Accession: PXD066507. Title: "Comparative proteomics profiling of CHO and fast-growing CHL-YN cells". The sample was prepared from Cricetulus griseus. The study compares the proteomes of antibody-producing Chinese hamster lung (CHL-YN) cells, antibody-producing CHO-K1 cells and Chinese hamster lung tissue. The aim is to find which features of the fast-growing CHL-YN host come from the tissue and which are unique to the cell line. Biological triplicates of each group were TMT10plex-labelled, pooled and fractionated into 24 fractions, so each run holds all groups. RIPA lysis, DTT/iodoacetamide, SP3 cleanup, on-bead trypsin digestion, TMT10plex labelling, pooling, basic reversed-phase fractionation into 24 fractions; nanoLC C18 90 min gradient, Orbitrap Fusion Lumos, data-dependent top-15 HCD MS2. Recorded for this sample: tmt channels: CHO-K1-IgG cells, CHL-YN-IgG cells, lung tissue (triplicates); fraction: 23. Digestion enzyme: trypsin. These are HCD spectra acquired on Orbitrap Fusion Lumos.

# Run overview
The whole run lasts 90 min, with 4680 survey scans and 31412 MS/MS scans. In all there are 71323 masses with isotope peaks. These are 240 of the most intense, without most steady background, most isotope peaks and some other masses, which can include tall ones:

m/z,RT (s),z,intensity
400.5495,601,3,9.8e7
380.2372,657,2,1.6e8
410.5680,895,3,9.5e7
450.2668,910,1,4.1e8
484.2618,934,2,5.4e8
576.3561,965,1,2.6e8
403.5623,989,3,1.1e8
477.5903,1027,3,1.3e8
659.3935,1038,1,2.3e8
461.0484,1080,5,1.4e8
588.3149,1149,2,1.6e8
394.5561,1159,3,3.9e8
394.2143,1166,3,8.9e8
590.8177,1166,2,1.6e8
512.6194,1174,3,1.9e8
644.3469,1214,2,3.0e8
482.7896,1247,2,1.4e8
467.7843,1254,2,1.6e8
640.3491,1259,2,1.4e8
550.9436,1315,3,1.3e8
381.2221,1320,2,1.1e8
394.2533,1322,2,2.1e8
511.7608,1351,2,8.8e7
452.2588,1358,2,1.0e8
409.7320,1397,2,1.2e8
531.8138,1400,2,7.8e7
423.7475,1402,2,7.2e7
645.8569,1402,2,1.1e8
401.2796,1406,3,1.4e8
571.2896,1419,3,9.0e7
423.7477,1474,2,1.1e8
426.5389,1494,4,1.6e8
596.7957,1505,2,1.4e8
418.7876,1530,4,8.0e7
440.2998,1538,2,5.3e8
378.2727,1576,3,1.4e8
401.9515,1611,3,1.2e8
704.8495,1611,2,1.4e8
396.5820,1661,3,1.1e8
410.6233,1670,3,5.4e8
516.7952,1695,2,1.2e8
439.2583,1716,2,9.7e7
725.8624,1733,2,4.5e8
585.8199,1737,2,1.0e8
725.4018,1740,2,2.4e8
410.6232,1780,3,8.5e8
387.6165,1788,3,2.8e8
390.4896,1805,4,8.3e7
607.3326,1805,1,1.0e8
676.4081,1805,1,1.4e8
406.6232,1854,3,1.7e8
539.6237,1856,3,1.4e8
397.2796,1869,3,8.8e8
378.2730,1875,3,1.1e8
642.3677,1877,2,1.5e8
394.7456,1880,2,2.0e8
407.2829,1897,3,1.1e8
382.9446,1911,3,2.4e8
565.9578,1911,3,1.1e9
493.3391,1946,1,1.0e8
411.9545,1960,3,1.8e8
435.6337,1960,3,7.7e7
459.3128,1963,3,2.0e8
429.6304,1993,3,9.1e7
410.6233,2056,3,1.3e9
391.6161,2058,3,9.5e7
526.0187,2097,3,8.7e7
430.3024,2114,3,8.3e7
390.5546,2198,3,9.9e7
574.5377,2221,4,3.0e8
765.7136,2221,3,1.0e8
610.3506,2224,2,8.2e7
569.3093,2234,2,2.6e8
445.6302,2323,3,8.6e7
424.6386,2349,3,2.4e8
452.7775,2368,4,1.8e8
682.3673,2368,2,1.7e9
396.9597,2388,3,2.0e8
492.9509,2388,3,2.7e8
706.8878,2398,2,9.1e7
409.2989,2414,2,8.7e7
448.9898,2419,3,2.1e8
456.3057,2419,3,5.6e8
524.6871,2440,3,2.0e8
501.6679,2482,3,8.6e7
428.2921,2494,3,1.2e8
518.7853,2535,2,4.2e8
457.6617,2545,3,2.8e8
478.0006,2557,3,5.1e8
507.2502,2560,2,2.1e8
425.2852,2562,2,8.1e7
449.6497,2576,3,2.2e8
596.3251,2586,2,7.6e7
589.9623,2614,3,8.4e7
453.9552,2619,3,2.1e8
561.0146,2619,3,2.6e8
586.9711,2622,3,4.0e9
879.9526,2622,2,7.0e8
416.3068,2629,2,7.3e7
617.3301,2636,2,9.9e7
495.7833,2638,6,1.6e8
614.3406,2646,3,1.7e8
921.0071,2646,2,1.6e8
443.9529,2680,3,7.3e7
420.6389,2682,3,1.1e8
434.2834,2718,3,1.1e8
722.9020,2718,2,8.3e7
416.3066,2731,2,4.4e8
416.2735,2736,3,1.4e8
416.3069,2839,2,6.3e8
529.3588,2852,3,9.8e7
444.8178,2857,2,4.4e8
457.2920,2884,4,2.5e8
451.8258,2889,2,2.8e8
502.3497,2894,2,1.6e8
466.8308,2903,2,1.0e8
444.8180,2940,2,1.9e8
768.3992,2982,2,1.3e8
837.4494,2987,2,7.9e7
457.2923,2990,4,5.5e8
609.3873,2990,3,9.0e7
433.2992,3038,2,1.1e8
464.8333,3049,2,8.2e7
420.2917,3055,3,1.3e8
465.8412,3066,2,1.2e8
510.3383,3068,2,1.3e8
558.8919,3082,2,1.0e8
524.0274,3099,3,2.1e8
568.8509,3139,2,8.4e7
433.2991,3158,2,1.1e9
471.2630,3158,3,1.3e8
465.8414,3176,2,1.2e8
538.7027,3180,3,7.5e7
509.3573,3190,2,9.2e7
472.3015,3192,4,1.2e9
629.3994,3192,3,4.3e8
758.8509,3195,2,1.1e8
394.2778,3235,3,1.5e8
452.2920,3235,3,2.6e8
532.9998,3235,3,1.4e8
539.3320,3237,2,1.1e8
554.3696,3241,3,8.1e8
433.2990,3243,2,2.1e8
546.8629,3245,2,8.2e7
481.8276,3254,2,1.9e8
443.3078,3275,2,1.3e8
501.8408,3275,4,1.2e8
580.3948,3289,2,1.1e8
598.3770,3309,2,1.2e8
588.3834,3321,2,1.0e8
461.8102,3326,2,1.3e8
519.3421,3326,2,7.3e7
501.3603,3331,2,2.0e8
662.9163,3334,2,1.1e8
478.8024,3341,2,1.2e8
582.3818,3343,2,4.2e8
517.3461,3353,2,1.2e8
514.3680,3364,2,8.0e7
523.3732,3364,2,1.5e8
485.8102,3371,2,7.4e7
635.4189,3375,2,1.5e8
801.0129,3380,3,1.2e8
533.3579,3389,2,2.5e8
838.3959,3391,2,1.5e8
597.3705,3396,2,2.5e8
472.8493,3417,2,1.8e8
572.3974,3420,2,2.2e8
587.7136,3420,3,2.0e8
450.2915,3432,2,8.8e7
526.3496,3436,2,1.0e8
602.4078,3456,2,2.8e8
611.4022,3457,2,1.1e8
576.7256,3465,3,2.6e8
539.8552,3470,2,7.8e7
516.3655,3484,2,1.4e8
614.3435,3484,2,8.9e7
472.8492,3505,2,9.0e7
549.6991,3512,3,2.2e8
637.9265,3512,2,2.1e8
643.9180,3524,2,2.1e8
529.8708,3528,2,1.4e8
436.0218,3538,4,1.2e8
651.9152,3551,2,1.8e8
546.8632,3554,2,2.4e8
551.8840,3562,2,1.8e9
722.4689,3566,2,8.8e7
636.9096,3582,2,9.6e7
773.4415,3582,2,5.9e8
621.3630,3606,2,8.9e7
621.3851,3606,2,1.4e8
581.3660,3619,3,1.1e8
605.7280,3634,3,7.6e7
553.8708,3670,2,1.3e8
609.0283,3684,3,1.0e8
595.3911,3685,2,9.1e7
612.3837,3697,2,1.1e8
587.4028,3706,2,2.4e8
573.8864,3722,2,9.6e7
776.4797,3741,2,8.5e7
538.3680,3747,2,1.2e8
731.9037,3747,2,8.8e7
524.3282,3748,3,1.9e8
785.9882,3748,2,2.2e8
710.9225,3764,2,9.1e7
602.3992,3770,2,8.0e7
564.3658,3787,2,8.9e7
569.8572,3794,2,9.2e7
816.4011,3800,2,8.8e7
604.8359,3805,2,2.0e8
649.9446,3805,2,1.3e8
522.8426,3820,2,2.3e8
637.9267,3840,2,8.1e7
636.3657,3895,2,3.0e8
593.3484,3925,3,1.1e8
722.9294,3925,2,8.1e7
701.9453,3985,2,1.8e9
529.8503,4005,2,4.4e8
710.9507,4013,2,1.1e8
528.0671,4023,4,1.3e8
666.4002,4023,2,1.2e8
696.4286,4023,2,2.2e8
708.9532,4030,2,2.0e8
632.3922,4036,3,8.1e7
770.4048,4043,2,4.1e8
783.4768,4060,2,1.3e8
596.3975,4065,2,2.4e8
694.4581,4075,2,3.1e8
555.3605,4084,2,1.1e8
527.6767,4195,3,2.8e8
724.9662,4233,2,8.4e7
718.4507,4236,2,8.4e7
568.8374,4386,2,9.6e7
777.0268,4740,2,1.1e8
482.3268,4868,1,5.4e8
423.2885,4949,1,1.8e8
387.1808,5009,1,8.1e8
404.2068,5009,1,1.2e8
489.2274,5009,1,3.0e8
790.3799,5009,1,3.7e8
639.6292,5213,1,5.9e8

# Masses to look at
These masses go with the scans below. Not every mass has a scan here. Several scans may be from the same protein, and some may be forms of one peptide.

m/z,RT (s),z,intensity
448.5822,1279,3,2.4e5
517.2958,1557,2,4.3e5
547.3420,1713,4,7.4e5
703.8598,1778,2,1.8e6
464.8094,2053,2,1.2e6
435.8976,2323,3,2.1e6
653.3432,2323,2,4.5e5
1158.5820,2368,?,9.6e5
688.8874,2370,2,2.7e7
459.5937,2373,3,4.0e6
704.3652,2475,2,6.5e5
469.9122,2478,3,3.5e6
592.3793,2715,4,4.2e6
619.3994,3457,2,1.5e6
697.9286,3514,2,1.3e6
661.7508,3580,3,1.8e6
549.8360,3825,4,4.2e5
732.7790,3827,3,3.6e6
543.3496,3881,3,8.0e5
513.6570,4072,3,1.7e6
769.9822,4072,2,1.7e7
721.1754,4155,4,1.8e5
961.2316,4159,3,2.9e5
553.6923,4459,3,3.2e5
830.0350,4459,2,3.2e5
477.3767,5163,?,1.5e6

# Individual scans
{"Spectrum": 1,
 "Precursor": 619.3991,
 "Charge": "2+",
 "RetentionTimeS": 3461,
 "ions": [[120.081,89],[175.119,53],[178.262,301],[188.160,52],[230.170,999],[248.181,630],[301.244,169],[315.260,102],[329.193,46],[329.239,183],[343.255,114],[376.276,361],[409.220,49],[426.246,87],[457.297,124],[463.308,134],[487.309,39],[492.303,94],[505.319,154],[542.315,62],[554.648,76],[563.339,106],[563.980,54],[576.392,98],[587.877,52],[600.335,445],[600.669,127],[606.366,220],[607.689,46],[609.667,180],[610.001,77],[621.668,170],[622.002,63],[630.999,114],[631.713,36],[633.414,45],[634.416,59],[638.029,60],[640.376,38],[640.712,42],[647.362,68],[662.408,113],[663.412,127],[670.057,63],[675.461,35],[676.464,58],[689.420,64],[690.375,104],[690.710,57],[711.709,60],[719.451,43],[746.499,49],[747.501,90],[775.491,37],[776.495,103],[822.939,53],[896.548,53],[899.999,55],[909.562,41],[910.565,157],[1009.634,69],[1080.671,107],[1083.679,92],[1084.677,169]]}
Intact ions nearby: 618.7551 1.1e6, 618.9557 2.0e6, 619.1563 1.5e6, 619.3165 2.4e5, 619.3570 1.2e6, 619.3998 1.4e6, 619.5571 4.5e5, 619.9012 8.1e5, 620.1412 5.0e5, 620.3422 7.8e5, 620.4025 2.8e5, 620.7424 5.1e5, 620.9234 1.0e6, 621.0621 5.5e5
Assigned peaks: cleaved tag 230.17, a1 301.24, b1 329.24, y1 376.28, y2 463.31, b2 492.30, b3 563.34, y3 576.39, a4 634.42, b4 662.41, y4 675.46, y5 746.50, a5 747.50, b5 775.49, y6 909.56
Plausible peptides:
- [+229.1629]-VYAVLSK[+229.1629] [95%]
Protein: Elongation factor-like GTPase 1 (Efl1, A0A9J7FRL8)

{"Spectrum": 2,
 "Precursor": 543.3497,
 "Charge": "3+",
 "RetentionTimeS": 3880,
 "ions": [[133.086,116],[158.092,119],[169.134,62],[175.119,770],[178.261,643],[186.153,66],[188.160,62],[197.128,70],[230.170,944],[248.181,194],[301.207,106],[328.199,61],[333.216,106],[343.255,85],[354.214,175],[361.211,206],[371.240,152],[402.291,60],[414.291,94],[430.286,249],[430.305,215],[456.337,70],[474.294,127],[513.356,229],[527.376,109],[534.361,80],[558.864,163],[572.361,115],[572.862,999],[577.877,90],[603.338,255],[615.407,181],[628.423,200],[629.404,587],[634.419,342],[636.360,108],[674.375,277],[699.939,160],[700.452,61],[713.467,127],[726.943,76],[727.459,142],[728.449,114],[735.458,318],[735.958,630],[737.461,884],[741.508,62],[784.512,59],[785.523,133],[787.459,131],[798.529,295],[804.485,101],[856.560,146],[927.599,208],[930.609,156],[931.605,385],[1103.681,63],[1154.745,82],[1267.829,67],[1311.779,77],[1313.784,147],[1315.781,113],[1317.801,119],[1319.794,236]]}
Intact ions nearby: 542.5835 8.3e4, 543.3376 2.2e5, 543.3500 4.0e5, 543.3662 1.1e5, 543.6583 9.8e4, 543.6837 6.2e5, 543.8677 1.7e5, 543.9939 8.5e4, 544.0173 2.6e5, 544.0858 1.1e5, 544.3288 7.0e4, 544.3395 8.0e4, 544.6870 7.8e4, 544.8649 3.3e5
Assigned peaks: y1-NH3 158.09, y1 175.12, cleaved tag 230.17, a1 333.22, y3-NH3 354.21, b1 361.21, y3 371.24, b2 474.29, y7²⁺ 513.36, b6²⁺ 572.86, y8²⁺ 577.88, b3 603.34, b7²⁺ 629.40, y9²⁺ 634.42, b4 674.38, b9²⁺ 727.46, b5 787.46, y8 1154.75, y9 1267.83
Plausible peptides:
- [+229.1629]-MLEALK[+229.1629]LPVR [99%]
Protein: Vacuolar protein-sorting-associated protein 36 (H671_1g2833, A0A061IPK7)
Further peaks fit a co-eluting peptide: [+229.1629]-ALLTLGIR/2 at m/z 543.37, with b2 414.29, b3 527.38, b4 628.42, b5 741.51, y7 785.52, b6 798.53

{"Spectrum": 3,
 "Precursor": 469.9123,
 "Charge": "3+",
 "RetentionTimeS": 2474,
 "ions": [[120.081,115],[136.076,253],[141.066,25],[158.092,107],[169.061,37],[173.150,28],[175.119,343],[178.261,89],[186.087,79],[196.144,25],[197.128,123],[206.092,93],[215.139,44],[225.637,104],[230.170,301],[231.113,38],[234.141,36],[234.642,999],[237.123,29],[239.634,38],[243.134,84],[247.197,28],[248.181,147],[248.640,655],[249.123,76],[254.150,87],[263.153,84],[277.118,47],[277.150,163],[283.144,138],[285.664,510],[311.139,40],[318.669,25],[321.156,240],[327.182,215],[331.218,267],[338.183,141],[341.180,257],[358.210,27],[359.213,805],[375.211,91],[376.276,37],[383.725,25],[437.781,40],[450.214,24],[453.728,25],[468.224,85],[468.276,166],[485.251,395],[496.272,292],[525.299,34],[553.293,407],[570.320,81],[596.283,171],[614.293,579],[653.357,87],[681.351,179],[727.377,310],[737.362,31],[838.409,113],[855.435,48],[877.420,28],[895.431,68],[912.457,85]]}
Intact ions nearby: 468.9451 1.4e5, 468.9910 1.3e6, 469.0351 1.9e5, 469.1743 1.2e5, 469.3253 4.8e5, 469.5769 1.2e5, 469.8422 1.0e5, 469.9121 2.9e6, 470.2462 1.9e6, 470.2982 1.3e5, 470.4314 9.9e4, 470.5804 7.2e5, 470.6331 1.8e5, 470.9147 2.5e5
Assigned peaks: immonium F 120.08, immonium Y 136.08, y1-NH3 158.09, y1 175.12, GQ internal 186.09, IE-CO internal 215.14, cleaved tag 230.17, b2-H2O²⁺ 239.63, IE internal 243.13, b2²⁺ 248.64, EF-CO internal 249.12, EF internal 277.12, b3²⁺ 277.15, FY-CO internal 283.14, FY internal 311.14, y2-NH3 321.16, a1 331.22, y2 338.18, b4²⁺ 341.18, b1 359.21, b6-NH3²⁺ 453.73, y3-NH3 468.22, a2 468.28, y3 485.25, b2 496.27, a3 525.30, b3 553.29, y4-H2O 596.28, y4 614.29, a4 653.36, b4 681.35, y5 727.38, y6-NH3 838.41, y6 855.44, y7-NH3 895.43, y7 912.46
Plausible peptides:
- [+229.1629]-EHGQIEFYR [99%]
Protein: Vacuolar protein-sorting-associated protein 36 (H671_1g2833, A0A061IPK7)

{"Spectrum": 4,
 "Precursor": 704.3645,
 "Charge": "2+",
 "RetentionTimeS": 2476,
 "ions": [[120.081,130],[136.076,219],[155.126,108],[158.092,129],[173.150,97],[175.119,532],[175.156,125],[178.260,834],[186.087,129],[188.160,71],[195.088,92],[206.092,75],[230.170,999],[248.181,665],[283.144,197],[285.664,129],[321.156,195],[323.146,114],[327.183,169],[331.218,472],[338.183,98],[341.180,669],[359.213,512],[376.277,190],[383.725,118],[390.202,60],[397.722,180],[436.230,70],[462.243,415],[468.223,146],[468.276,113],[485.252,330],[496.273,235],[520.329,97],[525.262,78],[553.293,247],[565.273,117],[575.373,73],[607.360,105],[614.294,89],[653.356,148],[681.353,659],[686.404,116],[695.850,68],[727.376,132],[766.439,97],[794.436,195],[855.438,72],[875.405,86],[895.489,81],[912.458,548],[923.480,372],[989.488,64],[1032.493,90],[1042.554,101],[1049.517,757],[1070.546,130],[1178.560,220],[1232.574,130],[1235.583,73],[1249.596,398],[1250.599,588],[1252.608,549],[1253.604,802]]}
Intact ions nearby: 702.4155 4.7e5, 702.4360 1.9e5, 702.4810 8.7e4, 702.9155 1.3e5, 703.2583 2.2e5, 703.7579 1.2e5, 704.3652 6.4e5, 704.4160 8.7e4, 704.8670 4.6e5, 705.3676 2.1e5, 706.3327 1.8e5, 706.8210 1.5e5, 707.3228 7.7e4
Same neutral mass as scan 3, at another charge and at about the same time. Shared peaks include scan 3's b4²⁺, y1, y2, y3, y4, y5, y6 and y7.
Assigned peaks: immonium F 120.08, immonium Y 136.08, y1-NH3 158.09, y1 175.12, GQ internal 186.09, HG internal 195.09, cleaved tag 230.17, y2-NH3 321.16, HGQ internal 323.15, a1 331.22, y2 338.18, b4²⁺ 341.18, b1 359.21, IEF internal 390.20, b5²⁺ 397.72, HGQI internal 436.23, b6²⁺ 462.24, y3-NH3 468.22, a2 468.28, y3 485.25, b2 496.27, y8²⁺ 525.26, b3 553.29, y4 614.29, a4 653.36, b4 681.35, prec-NH3²⁺ 695.85, y5 727.38, a5 766.44, b5 794.44, y6 855.44, a6 895.49, y7 912.46, b6 923.48, y8-NH3 1032.49, a7 1042.55, y8 1049.52, b7 1070.55
Plausible peptides:
- [+229.1629]-EHGQIEFYR [99%]
Protein: Vacuolar protein-sorting-associated protein 36 (H671_1g2833, A0A061IPK7)

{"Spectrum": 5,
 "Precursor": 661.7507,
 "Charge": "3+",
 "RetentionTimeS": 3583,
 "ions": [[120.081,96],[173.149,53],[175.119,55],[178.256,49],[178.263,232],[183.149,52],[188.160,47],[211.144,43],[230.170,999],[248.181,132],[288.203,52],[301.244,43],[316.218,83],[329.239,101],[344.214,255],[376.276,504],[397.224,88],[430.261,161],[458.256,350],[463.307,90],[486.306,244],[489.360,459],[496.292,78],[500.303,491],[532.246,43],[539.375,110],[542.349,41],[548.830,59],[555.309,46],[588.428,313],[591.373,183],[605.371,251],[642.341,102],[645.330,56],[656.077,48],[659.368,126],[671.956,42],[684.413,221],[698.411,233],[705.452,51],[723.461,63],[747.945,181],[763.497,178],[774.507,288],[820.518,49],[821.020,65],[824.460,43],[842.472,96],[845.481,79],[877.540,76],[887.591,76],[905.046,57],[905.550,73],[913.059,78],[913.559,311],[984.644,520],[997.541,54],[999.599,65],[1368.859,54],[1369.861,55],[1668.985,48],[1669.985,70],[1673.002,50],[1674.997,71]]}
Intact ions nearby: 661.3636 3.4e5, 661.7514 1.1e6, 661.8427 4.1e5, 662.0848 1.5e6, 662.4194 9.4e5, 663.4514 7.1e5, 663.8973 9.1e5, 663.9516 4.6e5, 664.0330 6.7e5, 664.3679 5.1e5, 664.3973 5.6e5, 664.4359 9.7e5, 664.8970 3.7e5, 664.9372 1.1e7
Assigned peaks: PL-CO internal 183.15, PL internal 211.14, cleaved tag 230.17, a1 316.22, b1 344.21, y1 376.28, PLW internal 397.22, a2 430.26, b2 458.26, y2 489.36, PLWV internal 496.29, b5²⁺ 500.30, PSK[+229.1629] internal 542.35, b6²⁺ 548.83, b3 555.31, y3 588.43, b7²⁺ 605.37, b4 642.34, prec-NH3³⁺ 656.08, b8²⁺ 698.41, b9²⁺ 747.95, y9²⁺ 763.50, y4 774.51, y10²⁺ 820.52, y10²⁺ iso1 821.02, y5 887.59, y6 984.64, b5 999.60
Plausible peptides:
- [+229.1629]-NNPSK[+229.1629]PLWVIK[+229.1629] [99%]
Protein: WD repeat-containing protein 1 (Wdr1, A0A9J7EYX9)

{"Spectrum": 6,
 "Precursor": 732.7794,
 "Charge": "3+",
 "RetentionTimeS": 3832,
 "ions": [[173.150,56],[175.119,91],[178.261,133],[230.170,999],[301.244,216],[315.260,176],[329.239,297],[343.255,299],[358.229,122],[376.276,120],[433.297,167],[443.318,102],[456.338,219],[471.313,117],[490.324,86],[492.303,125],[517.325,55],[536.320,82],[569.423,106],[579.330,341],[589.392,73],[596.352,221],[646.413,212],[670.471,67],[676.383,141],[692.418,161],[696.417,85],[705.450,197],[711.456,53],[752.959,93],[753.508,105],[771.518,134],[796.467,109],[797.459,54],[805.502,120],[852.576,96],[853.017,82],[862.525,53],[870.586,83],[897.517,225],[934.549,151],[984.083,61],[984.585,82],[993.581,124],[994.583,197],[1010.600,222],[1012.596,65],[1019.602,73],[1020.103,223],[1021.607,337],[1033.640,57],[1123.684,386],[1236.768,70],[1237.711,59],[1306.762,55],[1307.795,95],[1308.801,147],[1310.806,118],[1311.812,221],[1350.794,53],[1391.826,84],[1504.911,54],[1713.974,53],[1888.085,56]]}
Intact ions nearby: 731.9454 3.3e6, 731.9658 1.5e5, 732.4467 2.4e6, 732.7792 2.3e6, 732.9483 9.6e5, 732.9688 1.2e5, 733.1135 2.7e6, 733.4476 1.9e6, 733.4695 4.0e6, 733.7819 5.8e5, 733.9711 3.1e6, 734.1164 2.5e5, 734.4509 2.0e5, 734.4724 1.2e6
Assigned peaks: cleaved tag 230.17, a1 301.24, b1 329.24, y1 376.28, y2 433.30, b2 492.30, y5²⁺ 517.33, b3 579.33, y4 676.38, b4 692.42, y9²⁺ 696.42, y10²⁺ 752.96, b5 805.50, y12²⁺ 853.02, b6 862.53, y13²⁺ 934.55, y5 1033.64, y9 1391.83, y10 1504.91
Plausible peptides:
- [+229.1629]-VYSILGSTLK[+229.1629]NEGK[+229.1629] [99%]
Protein: WD repeat-containing protein 1 (Wdr1, A0A9J7EYX9)

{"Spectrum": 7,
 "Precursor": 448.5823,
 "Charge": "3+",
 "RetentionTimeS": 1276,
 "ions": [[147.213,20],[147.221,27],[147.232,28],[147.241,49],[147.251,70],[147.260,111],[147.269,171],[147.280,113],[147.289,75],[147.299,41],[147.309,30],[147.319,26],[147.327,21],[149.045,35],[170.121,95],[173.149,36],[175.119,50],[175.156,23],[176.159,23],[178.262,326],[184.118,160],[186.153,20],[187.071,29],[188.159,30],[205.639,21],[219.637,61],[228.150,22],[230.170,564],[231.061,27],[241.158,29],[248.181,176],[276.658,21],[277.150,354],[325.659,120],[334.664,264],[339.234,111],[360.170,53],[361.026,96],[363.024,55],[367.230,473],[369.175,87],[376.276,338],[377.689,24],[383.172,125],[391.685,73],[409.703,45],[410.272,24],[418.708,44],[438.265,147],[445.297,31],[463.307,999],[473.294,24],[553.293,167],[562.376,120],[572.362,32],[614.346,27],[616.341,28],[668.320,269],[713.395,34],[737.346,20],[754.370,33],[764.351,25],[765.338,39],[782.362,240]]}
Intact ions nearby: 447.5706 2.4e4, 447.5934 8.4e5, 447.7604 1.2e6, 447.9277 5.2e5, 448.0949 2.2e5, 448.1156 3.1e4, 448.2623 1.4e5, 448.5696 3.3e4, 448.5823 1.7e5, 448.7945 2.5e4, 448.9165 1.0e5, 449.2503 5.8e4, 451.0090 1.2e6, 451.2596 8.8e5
Assigned peaks: b1²⁺ 184.12, AD internal 187.07, b2²⁺ 219.64, cleaved tag 230.17, DD internal 231.06, b3²⁺ 277.15, b4-H2O²⁺ 325.66, b4²⁺ 334.66, a1 339.23, b1 367.23, y1 376.28, b5-NH3²⁺ 383.17, b5²⁺ 391.69, a2 410.27, b2 438.27, y2-H2O 445.30, y2 463.31, b3 553.29, y3 562.38, b4 668.32, a5 754.37, b5-H2O 764.35, b5-NH3 765.34, b5 782.36
Plausible peptides:
- [+229.1629]-HADDNVSK[+229.1629] [99%]
Protein: Rho GTPase activating protein 6 (Arhgap6, A0A8C2QL86)

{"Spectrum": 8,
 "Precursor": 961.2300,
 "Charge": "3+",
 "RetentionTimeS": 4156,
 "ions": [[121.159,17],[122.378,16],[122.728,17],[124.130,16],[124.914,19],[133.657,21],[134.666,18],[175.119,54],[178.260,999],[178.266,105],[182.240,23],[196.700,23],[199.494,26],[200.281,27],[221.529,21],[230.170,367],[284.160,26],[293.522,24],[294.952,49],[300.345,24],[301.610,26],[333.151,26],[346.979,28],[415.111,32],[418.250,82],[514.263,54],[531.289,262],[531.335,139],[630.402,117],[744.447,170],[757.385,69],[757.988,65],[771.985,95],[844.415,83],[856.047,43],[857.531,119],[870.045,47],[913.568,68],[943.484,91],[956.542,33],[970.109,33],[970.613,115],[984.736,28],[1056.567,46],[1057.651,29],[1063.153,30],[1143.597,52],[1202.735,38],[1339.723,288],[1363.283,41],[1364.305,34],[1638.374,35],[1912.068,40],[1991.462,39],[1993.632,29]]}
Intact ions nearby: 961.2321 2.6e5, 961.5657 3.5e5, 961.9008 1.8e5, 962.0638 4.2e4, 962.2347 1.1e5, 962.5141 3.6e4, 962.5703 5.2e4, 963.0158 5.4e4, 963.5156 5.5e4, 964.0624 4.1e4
Assigned peaks: y1 175.12, cleaved tag 230.17, PVS internal 284.16, b2 418.25, y5-NH3 514.26, y5 531.29, b3 531.34, b4 630.40, b5 744.45, y7 757.39, b10²⁺ 771.99, y8 844.42, b6 857.53, b12²⁺ 870.05, b13²⁺ 913.57, y9 943.48, y16²⁺ 956.54, b14²⁺ 970.11, b7 970.61, y10 1056.57, b8 1057.65, b16²⁺ 1063.15, y11 1143.60, y13 1339.72, y16 1912.07
Plausible peptides:
- [+229.1629]-STLVNLLSQK[+229.1629]PVSIVSPEPGTTR [99%]
Protein: 5-taurinomethyluridine-[tRNA] synthase subunit GTPB3, mitochondrial (Gtpbp3, A0A9J7J5W5)

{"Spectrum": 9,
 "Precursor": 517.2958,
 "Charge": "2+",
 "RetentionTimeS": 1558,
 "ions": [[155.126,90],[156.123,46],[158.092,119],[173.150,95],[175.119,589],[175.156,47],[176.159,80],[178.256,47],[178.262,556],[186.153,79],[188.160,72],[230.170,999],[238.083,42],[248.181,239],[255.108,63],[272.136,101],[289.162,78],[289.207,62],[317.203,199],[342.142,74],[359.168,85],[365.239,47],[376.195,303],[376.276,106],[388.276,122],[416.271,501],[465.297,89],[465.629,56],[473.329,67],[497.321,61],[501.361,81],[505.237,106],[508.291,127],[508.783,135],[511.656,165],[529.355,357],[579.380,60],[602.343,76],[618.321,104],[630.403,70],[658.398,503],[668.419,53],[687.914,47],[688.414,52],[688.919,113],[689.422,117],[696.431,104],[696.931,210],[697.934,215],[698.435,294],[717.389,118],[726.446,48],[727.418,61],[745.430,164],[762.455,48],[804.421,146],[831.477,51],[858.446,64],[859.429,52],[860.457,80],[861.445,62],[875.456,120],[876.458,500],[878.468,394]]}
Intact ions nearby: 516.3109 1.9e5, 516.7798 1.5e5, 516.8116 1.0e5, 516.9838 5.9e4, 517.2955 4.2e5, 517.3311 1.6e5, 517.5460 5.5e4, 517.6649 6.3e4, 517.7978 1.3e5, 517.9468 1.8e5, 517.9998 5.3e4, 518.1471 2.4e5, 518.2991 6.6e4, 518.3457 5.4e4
Assigned peaks: y1-NH3 158.09, y1 175.12, cleaved tag 230.17, y2-NH3 272.14, y2 289.16, a1 289.21, b1 317.20, y3-NH3 359.17, y3 376.20, a2 388.28, b2 416.27, a3 501.36, y4 505.24, prec-H2O²⁺ 508.29, prec-NH3²⁺ 508.78, b3 529.36, y5 618.32, a4 630.40, b4 658.40, y6 717.39, b5-H2O 727.42, b5 745.43
Plausible peptides:
- [+229.1629]-SVIESNR [99%]
Protein: Unconventional myosin-IXa (Myo9a, A0A8C2LQY3)

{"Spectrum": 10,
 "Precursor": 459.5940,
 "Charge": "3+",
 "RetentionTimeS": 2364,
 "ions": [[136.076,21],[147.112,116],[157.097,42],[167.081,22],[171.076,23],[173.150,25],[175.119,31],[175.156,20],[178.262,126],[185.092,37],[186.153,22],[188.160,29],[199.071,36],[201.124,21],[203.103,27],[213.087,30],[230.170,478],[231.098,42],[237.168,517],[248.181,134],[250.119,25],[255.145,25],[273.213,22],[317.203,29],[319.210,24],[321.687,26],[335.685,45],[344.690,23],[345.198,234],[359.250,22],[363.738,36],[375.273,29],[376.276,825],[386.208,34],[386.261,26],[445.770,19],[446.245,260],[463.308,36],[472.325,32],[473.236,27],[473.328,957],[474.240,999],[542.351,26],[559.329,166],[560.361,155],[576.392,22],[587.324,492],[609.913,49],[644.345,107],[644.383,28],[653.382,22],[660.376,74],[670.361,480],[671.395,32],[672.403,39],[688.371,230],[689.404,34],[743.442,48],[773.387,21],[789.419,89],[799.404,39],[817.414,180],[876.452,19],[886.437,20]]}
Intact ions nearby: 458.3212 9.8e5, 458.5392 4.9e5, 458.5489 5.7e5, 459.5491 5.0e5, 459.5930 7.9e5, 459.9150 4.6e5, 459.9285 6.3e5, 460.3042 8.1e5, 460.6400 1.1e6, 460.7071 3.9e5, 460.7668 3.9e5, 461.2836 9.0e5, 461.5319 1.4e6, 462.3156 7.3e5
Assigned peaks: SP-CO internal 157.10, SP-H2O internal 167.08, SP internal 185.09, TE-CO internal 203.10, TE-H2O internal 213.09, cleaved tag 230.17, TE internal 231.10, y2²⁺ 237.17, a1 317.20, b1 345.20, y1-NH3 359.25, y1 376.28, a2 446.25, y2 473.33, b2 474.24, y3-H2O 542.35, a3 559.33, y3 560.36, b3 587.32, a4 660.38, b4-H2O 670.36, y4-H2O 671.40, b4 688.37, y4 689.40, a5 789.42, b5-H2O 799.40, b5 817.41, b6-H2O 886.44
Plausible peptides:
- [+229.1629]-DELTESPK[+229.1629] [99%]
Protein: Plasminogen activator inhibitor 1 RNA-binding protein isoform X2 (Serbp1, A0A8C2MCV4)

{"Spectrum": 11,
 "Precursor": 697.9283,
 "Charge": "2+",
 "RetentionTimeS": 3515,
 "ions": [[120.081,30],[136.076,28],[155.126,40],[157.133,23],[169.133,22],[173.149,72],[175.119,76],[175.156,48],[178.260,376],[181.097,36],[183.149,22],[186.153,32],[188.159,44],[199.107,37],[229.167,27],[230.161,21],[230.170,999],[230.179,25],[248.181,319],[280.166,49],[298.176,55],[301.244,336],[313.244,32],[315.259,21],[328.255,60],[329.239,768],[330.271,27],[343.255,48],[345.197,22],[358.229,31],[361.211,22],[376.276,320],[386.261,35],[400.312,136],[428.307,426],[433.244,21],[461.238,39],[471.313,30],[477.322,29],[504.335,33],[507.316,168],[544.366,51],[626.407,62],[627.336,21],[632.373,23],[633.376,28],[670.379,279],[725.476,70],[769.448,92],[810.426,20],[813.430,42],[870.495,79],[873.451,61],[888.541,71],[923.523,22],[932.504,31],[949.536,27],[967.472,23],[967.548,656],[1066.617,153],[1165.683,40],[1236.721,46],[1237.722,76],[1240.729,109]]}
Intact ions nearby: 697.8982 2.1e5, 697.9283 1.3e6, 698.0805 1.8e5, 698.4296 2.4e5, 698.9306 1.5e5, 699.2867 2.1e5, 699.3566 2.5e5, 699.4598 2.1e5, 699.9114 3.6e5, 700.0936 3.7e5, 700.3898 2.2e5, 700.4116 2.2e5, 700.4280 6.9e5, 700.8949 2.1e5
Assigned peaks: immonium Y 136.08, PT-H2O internal 181.10, PT internal 199.11, cleaved tag 230.17, VPT-H2O internal 280.17, VPT internal 298.18, a1 301.24, b1 329.24, y1 376.28, a2 400.31, b2 428.31, PTVY internal 461.24, y2 507.32, b4 626.41, y3 670.38, b5 725.48, y4 769.45, y5 870.50, b6 888.54, y6-H2O 949.54, y6 967.55, y7 1066.62
Plausible peptides:
- [+229.1629]-VVPTVYMK[+229.1629] [99%]
Protein: Endoplasmic reticulum-Golgi intermediate compartment protein (Ergic3, G3HAQ9)

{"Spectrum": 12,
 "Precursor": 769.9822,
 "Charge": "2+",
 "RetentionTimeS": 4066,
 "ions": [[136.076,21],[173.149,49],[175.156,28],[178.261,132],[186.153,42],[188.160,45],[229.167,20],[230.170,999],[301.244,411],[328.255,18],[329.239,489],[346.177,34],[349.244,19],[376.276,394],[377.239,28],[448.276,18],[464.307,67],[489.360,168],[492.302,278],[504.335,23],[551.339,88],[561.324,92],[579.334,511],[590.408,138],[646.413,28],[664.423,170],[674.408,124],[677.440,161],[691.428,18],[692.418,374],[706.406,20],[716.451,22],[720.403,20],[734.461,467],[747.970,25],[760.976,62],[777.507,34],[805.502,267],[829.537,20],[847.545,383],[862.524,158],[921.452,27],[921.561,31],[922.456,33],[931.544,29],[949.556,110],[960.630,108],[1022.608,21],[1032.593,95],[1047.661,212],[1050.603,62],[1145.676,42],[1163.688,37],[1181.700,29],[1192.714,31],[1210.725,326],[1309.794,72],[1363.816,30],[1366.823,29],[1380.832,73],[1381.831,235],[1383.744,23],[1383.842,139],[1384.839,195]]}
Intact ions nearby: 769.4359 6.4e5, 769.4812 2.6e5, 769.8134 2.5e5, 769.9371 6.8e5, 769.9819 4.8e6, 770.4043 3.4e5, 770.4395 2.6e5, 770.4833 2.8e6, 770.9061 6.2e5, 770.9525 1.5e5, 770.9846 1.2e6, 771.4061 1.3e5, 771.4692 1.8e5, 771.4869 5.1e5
Compared with scan 6, this peptide measures about 657.37 Da lighter. Recurring here: scan 6's b1, b2, b3, b4, b5, b6 and y1. Moved by the same mass: that scan's y9 to 734.46 (y5 here), y10 to 847.55 (y6 here).
Assigned peaks: immonium Y 136.08, cleaved tag 230.17, a1 301.24, b1 329.24, y1 376.28, a2 464.31, y2 489.36, b2 492.30, a3 551.34, b3-H2O 561.32, b3 579.33, y3 590.41, a4 664.42, b4-H2O 674.41, y4 677.44, b4 692.42, y5-H2O 716.45, y5 734.46, prec-H2O²⁺ 760.98, a5 777.51, b5 805.50, y6-H2O 829.54, y6 847.55, b6 862.52, a7 921.56, b7-H2O 931.54, b7 949.56, y7 960.63, a8 1022.61, b8-H2O 1032.59, y8 1047.66, b8 1050.60, b9-H2O 1145.68, b9 1163.69, y9-H2O 1192.71, y9 1210.73
Plausible peptides:
- [+229.1629]-VYSILGSTLK[+229.1629] [99%]
Protein: WD repeat-containing protein 1 (Wdr1, A0A9J7EYX9)

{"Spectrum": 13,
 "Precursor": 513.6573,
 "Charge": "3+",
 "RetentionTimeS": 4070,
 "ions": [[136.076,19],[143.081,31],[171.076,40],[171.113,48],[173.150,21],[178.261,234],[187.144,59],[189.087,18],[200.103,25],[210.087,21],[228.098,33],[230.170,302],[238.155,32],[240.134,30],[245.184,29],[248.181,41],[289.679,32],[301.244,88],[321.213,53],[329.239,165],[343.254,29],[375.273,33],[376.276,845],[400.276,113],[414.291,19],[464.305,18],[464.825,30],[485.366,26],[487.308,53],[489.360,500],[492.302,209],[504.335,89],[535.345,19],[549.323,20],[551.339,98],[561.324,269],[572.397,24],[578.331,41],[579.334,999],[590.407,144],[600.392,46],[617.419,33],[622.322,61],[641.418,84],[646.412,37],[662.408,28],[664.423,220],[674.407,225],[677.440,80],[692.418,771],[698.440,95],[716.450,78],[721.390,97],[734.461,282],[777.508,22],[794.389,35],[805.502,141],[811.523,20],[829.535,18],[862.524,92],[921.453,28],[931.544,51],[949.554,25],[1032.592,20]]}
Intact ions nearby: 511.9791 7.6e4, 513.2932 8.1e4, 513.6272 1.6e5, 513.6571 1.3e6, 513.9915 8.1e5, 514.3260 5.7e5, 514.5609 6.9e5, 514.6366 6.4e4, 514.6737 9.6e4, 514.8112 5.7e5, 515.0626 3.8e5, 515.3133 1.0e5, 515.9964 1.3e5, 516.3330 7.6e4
The same neutral mass as scan 12, at another charge and at about the same time. Recurring here: that scan's b5, b6, b7, y1, y2, y3, y4 and y5.
Assigned peaks: immonium Y 136.08, ST-H2O internal 171.08, LG internal 171.11, ST internal 189.09, cleaved tag 230.17, y2²⁺ 245.18, a1 301.24, b1 329.24, y1 376.28, a2 464.31, y2 489.36, b2 492.30, a3 551.34, b3-H2O 561.32, y3-H2O 572.40, b3 579.33, y3 590.41, a4 664.42, b4-H2O 674.41, y4 677.44, b4 692.42, y5-H2O 716.45, y5 734.46, a5 777.51, b5 805.50, y6-H2O 829.54, b6 862.52, b7-H2O 931.54, b7 949.55, b8-H2O 1032.59
Plausible peptides:
- [+229.1629]-VYSILGSTLK[+229.1629] [99%]
Protein: WD repeat-containing protein 1 (Wdr1, A0A9J7EYX9)

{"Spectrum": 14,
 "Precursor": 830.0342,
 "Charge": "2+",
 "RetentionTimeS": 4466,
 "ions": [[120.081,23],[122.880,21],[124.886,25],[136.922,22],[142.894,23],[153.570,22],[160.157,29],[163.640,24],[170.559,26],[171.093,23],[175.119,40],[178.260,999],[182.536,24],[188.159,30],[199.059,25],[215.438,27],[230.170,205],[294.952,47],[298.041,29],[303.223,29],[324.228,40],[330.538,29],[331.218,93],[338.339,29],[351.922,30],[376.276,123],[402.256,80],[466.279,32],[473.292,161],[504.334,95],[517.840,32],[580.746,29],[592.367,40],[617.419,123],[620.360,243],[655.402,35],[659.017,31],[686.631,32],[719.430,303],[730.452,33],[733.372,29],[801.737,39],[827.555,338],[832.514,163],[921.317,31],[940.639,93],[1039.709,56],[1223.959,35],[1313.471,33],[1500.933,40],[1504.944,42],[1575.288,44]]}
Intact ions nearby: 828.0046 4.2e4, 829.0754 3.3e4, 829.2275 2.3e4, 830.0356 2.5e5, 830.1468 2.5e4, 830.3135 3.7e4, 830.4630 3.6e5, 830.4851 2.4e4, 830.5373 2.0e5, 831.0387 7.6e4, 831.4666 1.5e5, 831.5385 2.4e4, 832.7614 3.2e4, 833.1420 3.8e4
Assigned peaks: immonium F 120.08, cleaved tag 230.17, a1 303.22, LPI internal 324.23, b1 331.22, y1 376.28, b2 402.26, b3 473.29, y2 504.33, a4 592.37, y3 617.42, b4 620.36, b5 719.43, y5 827.56, b6 832.51, y6 940.64, y7 1039.71
Plausible peptides:
- [+229.1629]-TAAFVLPILQK[+229.1629] [99%]
Protein: Probable ATP-dependent RNA helicase DDX49 (Ddx49, G3H484)

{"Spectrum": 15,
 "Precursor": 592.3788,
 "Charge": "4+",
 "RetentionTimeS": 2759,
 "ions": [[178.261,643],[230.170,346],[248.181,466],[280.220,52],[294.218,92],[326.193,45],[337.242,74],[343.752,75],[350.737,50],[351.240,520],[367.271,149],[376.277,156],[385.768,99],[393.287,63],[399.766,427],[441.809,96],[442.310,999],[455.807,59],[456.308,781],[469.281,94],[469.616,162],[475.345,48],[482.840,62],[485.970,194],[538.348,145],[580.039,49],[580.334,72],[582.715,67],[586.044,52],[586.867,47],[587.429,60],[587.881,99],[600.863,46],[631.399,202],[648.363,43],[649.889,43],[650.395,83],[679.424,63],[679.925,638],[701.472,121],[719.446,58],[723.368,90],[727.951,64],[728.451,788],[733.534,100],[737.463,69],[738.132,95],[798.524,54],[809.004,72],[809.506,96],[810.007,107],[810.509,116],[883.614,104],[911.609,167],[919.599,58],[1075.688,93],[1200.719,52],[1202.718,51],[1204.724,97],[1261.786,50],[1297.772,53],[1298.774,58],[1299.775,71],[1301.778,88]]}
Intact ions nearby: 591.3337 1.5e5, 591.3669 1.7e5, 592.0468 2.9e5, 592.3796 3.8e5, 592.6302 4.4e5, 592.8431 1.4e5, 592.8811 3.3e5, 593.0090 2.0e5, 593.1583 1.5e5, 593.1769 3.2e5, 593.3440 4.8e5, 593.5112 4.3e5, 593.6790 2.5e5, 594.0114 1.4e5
Assigned peaks: cleaved tag 230.17, b1²⁺ 294.22, b2²⁺ 351.24, y2²⁺ 367.27, y1 376.28, b3²⁺ 399.77, b4²⁺ 456.31, y10³⁺ 485.97, y6²⁺ 538.35, b1 587.43, y7²⁺ 587.88, y8²⁺ 631.40, y9²⁺ 679.93, b2 701.47, y10-H2O²⁺ 719.45, y10²⁺ 728.45, y2 733.53, b3 798.52, a4 883.61, b4 911.61, y4 919.60, y6 1075.69, y8 1261.79
Plausible peptides:
- [+229.1629]-K[+229.1629]NPLPPSVGVADK[+229.1629]K[+229.1629] [99%]
Protein: Plasminogen activator inhibitor 1 RNA-binding protein isoform X2 (Serbp1, A0A8C2MCV4)

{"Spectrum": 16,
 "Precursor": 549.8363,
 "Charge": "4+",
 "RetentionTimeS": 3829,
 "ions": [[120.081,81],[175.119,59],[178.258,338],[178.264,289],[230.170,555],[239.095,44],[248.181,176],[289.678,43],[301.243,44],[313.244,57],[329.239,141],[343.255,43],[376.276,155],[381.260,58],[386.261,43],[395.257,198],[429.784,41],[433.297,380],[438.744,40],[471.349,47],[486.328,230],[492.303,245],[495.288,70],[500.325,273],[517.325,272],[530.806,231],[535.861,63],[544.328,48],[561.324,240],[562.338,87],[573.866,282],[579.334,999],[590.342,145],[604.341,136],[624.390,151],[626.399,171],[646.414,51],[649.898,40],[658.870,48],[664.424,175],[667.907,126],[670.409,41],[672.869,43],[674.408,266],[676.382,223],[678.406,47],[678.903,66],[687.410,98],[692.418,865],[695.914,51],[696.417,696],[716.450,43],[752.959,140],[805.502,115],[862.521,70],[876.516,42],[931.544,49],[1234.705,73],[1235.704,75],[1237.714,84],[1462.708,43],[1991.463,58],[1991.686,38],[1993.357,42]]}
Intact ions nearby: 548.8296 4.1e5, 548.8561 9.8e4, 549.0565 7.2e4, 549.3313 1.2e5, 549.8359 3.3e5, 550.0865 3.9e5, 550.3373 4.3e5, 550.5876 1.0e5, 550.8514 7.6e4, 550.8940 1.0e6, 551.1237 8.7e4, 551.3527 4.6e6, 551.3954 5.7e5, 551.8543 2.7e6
Same neutral mass as scan 6, in a different charge state and at about the same time. Shared peaks include scan 6's b5, b6, y1, y2, y4, y5²⁺, y9²⁺ and y10²⁺.
Assigned peaks: cleaved tag 230.17, a1 301.24, b1 329.24, y1 376.28, y2 433.30, LK[+229.1629] internal 471.35, b2 492.30, y5²⁺ 517.33, y3-H2O 544.33, b3-H2O 561.32, y3 562.34, y6²⁺ 573.87, b3 579.33, y7²⁺ 624.39, a4 664.42, y8²⁺ 667.91, b4-H2O 674.41, y4 676.38, y9-H2O²⁺ 687.41, b4 692.42, y9²⁺ 696.42, y10²⁺ 752.96, b5 805.50, b6 862.52, b7-H2O 931.54
Plausible peptides:
- [+229.1629]-VYSILGSTLK[+229.1629]NEGK[+229.1629] [99%]
Protein: WD repeat-containing protein 1 (Wdr1, A0A9J7EYX9)

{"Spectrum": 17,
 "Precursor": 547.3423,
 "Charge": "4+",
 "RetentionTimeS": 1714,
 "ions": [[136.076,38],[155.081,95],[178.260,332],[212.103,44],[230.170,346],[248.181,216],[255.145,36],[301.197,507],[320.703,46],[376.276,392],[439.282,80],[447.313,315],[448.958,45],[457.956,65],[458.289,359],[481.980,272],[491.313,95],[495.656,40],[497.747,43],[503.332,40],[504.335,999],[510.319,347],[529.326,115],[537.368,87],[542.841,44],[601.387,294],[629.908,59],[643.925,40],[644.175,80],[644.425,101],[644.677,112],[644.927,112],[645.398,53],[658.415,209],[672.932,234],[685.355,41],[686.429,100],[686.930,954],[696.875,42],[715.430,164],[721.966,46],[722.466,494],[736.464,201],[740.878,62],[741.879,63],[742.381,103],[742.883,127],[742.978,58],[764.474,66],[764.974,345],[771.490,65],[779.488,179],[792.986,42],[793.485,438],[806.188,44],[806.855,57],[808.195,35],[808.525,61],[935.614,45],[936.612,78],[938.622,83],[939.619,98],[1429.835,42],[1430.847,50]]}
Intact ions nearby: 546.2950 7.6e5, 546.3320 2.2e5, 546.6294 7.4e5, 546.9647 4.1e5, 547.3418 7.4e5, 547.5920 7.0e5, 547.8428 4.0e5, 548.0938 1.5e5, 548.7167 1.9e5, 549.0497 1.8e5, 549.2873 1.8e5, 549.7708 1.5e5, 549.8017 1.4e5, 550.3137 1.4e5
Assigned peaks: GP internal 155.08, GGP internal 212.10, cleaved tag 230.17, y4²⁺ 301.20, y1 376.28, b7³⁺ 439.28, y2 447.31, b8³⁺ 458.29, b9³⁺ 491.31, y3 504.34, b10³⁺ 510.32, b11³⁺ 529.33, b3²⁺ 537.37, prec-H2O⁴⁺ 542.84, y4 601.39, b6²⁺ 629.91, y5 658.42, b8²⁺ 686.93, y6 715.43, b9²⁺ 736.46, b10²⁺ 764.97, b11²⁺ 793.49
Plausible peptides:
- [+229.1629]-K[+229.1629]K[+229.1629]EAGGGGVGGPGAK[+229.1629] [99%]
Protein: Plasminogen activator inhibitor 1 RNA-binding protein isoform X2 (Serbp1, A0A8C2MCV4)

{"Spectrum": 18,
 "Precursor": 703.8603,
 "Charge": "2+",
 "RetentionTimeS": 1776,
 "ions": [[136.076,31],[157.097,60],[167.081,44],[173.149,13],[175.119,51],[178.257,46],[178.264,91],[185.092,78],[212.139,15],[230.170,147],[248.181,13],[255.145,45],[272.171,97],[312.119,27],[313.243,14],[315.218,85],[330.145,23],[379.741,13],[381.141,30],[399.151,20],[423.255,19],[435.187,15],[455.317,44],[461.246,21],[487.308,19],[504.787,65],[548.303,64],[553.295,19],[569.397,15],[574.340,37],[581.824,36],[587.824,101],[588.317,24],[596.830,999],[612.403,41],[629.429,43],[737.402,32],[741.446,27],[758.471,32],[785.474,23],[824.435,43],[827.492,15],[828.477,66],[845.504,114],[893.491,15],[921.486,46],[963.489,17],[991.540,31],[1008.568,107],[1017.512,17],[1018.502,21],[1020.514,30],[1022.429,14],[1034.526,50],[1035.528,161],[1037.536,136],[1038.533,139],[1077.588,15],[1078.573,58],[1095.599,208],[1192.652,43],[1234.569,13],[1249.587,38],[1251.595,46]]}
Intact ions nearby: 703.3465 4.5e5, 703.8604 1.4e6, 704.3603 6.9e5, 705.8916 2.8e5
Assigned peaks: immonium Y 136.08, PS-CO internal 157.10, PS-H2O internal 167.08, y1 175.12, PS internal 185.09, cleaved tag 230.17, y2-NH3 255.15, y2 272.17, b3 312.12, b4-H2O 381.14, b4 399.15, y5²⁺ 423.26, PSYS internal 435.19, K[+229.1629]P internal 455.32, EK[+229.1629] internal 487.31, y6²⁺ 504.79, y7²⁺ 548.30, SEK[+229.1629] internal 574.34, y8-H2O²⁺ 587.82, y8-NH3²⁺ 588.32, y8²⁺ 596.83, y3-NH3 612.40, y3 629.43, YSEK[+229.1629] internal 737.40, y4-NH3 741.45, y4 758.47, y5-H2O 827.49, y5-NH3 828.48, y5 845.50, PSYSEK[+229.1629] internal 921.49, y6-NH3 991.54, y6 1008.57, y7-H2O 1077.59, y7-NH3 1078.57, y7 1095.60, y8 1192.65
Plausible peptides:
- [+42.0106]-GDPSYSEK[+229.1629]PR [99%]
Protein: Rho GTPase activating protein 6 (Arhgap6, A0A8C2QL86)

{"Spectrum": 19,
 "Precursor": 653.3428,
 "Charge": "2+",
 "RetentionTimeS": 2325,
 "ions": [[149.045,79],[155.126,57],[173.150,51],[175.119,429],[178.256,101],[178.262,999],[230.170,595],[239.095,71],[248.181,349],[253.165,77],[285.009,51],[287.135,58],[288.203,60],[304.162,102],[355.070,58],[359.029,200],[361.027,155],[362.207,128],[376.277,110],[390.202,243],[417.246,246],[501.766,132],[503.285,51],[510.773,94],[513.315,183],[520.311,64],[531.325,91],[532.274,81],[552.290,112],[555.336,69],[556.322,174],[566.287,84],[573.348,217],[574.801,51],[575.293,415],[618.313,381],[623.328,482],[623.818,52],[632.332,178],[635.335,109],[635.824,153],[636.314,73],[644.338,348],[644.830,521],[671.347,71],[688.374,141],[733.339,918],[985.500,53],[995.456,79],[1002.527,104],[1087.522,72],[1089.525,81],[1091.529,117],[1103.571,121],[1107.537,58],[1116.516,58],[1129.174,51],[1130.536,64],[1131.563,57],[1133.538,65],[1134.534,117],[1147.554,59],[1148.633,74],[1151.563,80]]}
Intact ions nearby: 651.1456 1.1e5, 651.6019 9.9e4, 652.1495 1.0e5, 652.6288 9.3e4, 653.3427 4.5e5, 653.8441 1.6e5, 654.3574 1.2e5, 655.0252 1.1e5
Assigned peaks: y1 175.12, cleaved tag 230.17, y2-NH3 287.14, y2 304.16, a1 362.21, b1 390.20, b6²⁺ 501.77, b2 503.29, y4-H2O 555.34, y4-NH3 556.32, b7²⁺ 566.29, y4 573.35, b3 618.31, prec-H2O²⁺ 644.34, prec-NH3²⁺ 644.83, y5-NH3 671.35, y5 688.37, b4 733.34, b6-NH3 985.50, b6 1002.53, a7 1103.57, b7 1131.56
Plausible peptides:
- [+229.1629]-C[+57.0215]LDDLRER [98%]
Protein: Elongation factor-like GTPase 1 (Efl1, A0A9J7FRL8)

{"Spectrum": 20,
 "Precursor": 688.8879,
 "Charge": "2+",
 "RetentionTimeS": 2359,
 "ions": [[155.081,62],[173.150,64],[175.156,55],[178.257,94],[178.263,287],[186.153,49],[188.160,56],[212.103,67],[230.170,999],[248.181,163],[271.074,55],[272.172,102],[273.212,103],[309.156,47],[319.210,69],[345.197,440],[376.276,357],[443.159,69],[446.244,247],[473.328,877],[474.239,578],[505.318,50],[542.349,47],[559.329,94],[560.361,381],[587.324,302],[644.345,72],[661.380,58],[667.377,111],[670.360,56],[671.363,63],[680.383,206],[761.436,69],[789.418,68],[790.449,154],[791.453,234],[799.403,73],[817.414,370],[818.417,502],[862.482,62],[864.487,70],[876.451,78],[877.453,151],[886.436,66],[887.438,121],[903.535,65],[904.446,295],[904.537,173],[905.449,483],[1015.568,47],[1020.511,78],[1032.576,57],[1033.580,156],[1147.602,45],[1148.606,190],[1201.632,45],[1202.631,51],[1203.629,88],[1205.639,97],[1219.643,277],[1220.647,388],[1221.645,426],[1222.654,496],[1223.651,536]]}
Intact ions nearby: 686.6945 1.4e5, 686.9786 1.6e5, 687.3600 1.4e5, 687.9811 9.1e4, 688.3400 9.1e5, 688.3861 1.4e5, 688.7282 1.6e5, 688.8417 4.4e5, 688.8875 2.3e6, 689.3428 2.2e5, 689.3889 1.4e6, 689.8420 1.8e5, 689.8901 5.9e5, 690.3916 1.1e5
Same neutral mass as scan 10, at another charge and at about the same time. Recurring here: that scan's b1, b2, b3, b5, y1, y2 and y3.
Assigned peaks: cleaved tag 230.17, b1 345.20, y1 376.28, a2 446.24, y2 473.33, b2 474.24, y3-H2O 542.35, a3 559.33, y3 560.36, b3 587.32, b4-H2O 670.36, a5 789.42, y5 790.45, b5-H2O 799.40, b5 817.41, a6 876.45, b6-H2O 886.44, y6 903.54, b6 904.45, y7 1032.58
Plausible peptides:
- [+229.1629]-DELTESPK[+229.1629] [99%]
Protein: Plasminogen activator inhibitor 1 RNA-binding protein isoform X2 (Serbp1, A0A8C2MCV4)

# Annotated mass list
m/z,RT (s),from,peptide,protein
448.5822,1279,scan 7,[+229.1629]-HADDNVSK[+229.1629],Arhgap6
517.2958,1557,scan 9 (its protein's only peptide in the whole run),[+229.1629]-SVIESNR,Myo9a (rests on one peptide)
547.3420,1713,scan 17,[+229.1629]-K[+229.1629]K[+229.1629]EAGGGGVGGPGAK[+229.1629],Serbp1
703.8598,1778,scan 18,[+42.0106]-GDPSYSEK[+229.1629]PR,Arhgap6
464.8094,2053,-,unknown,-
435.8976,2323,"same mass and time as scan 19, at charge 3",[+229.1629]-C[+57.0215]LDDLRER,Efl1
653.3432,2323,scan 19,[+229.1629]-C[+57.0215]LDDLRER,Efl1
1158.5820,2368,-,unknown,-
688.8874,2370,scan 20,[+229.1629]-DELTESPK[+229.1629],Serbp1
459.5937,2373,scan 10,[+229.1629]-DELTESPK[+229.1629],Serbp1
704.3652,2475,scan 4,[+229.1629]-EHGQIEFYR,Vacuolar protein-sorting-associated protein 36 (A0A061IPK7)
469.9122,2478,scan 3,[+229.1629]-EHGQIEFYR,Vacuolar protein-sorting-associated protein 36 (A0A061IPK7)
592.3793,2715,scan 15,[+229.1629]-K[+229.1629]NPLPPSVGVADK[+229.1629]K[+229.1629],Serbp1
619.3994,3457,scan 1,[+229.1629]-VYAVLSK[+229.1629],Efl1
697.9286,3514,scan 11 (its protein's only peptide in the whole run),[+229.1629]-VVPTVYMK[+229.1629],Ergic3 (rests on one peptide)
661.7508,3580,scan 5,[+229.1629]-NNPSK[+229.1629]PLWVIK[+229.1629],Wdr1
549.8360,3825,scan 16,[+229.1629]-VYSILGSTLK[+229.1629]NEGK[+229.1629],Wdr1
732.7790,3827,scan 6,[+229.1629]-VYSILGSTLK[+229.1629]NEGK[+229.1629],Wdr1
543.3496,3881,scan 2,[+229.1629]-MLEALK[+229.1629]LPVR,Vacuolar protein-sorting-associated protein 36 (A0A061IPK7)
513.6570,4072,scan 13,[+229.1629]-VYSILGSTLK[+229.1629],Wdr1
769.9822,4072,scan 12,[+229.1629]-VYSILGSTLK[+229.1629],Wdr1
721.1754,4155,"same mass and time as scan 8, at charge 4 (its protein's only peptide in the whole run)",[+229.1629]-STLVNLLSQK[+229.1629]PVSIVSPEPGTTR,Gtpbp3 (rests on one peptide)
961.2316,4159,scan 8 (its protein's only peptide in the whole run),[+229.1629]-STLVNLLSQK[+229.1629]PVSIVSPEPGTTR,Gtpbp3 (rests on one peptide)
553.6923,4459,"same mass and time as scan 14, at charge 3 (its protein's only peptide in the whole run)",[+229.1629]-TAAFVLPILQK[+229.1629],Ddx49 (rests on one peptide)
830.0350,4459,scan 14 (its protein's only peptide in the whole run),[+229.1629]-TAAFVLPILQK[+229.1629],Ddx49 (rests on one peptide)
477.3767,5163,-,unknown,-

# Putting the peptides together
- Scans 1 and 19: 2 peptides of Elongation factor-like GTPase 1 (Efl1, A0A9J7FRL8). These scans cover residues 670-677 and 1006-1012 of its 1127 residues.
- Scans 2, 3 and 4: 2 peptides of Vacuolar protein-sorting-associated protein 36 (H671_1g2833, A0A061IPK7). These scans cover residues 126-134 and 307-316 of its 400 residues.
- Scans 5, 6, 12, 13 and 16: 3 peptides of WD repeat-containing protein 1 (Wdr1, A0A9J7EYX9). These scans cover residues 307-317 and 471-484 of its 606 residues.
- Scans 7 and 18: 2 peptides of Rho GTPase activating protein 6 (Arhgap6, A0A8C2QL86). These scans cover residues 2-11 and 351-358 of its 804 residues.
- Scans 10, 15, 17 and 20: 3 peptides of Plasminogen activator inhibitor 1 RNA-binding protein isoform X2 (Serbp1, A0A8C2MCV4). These scans cover residues 38-52, 79-92 and 229-236 of its 407 residues.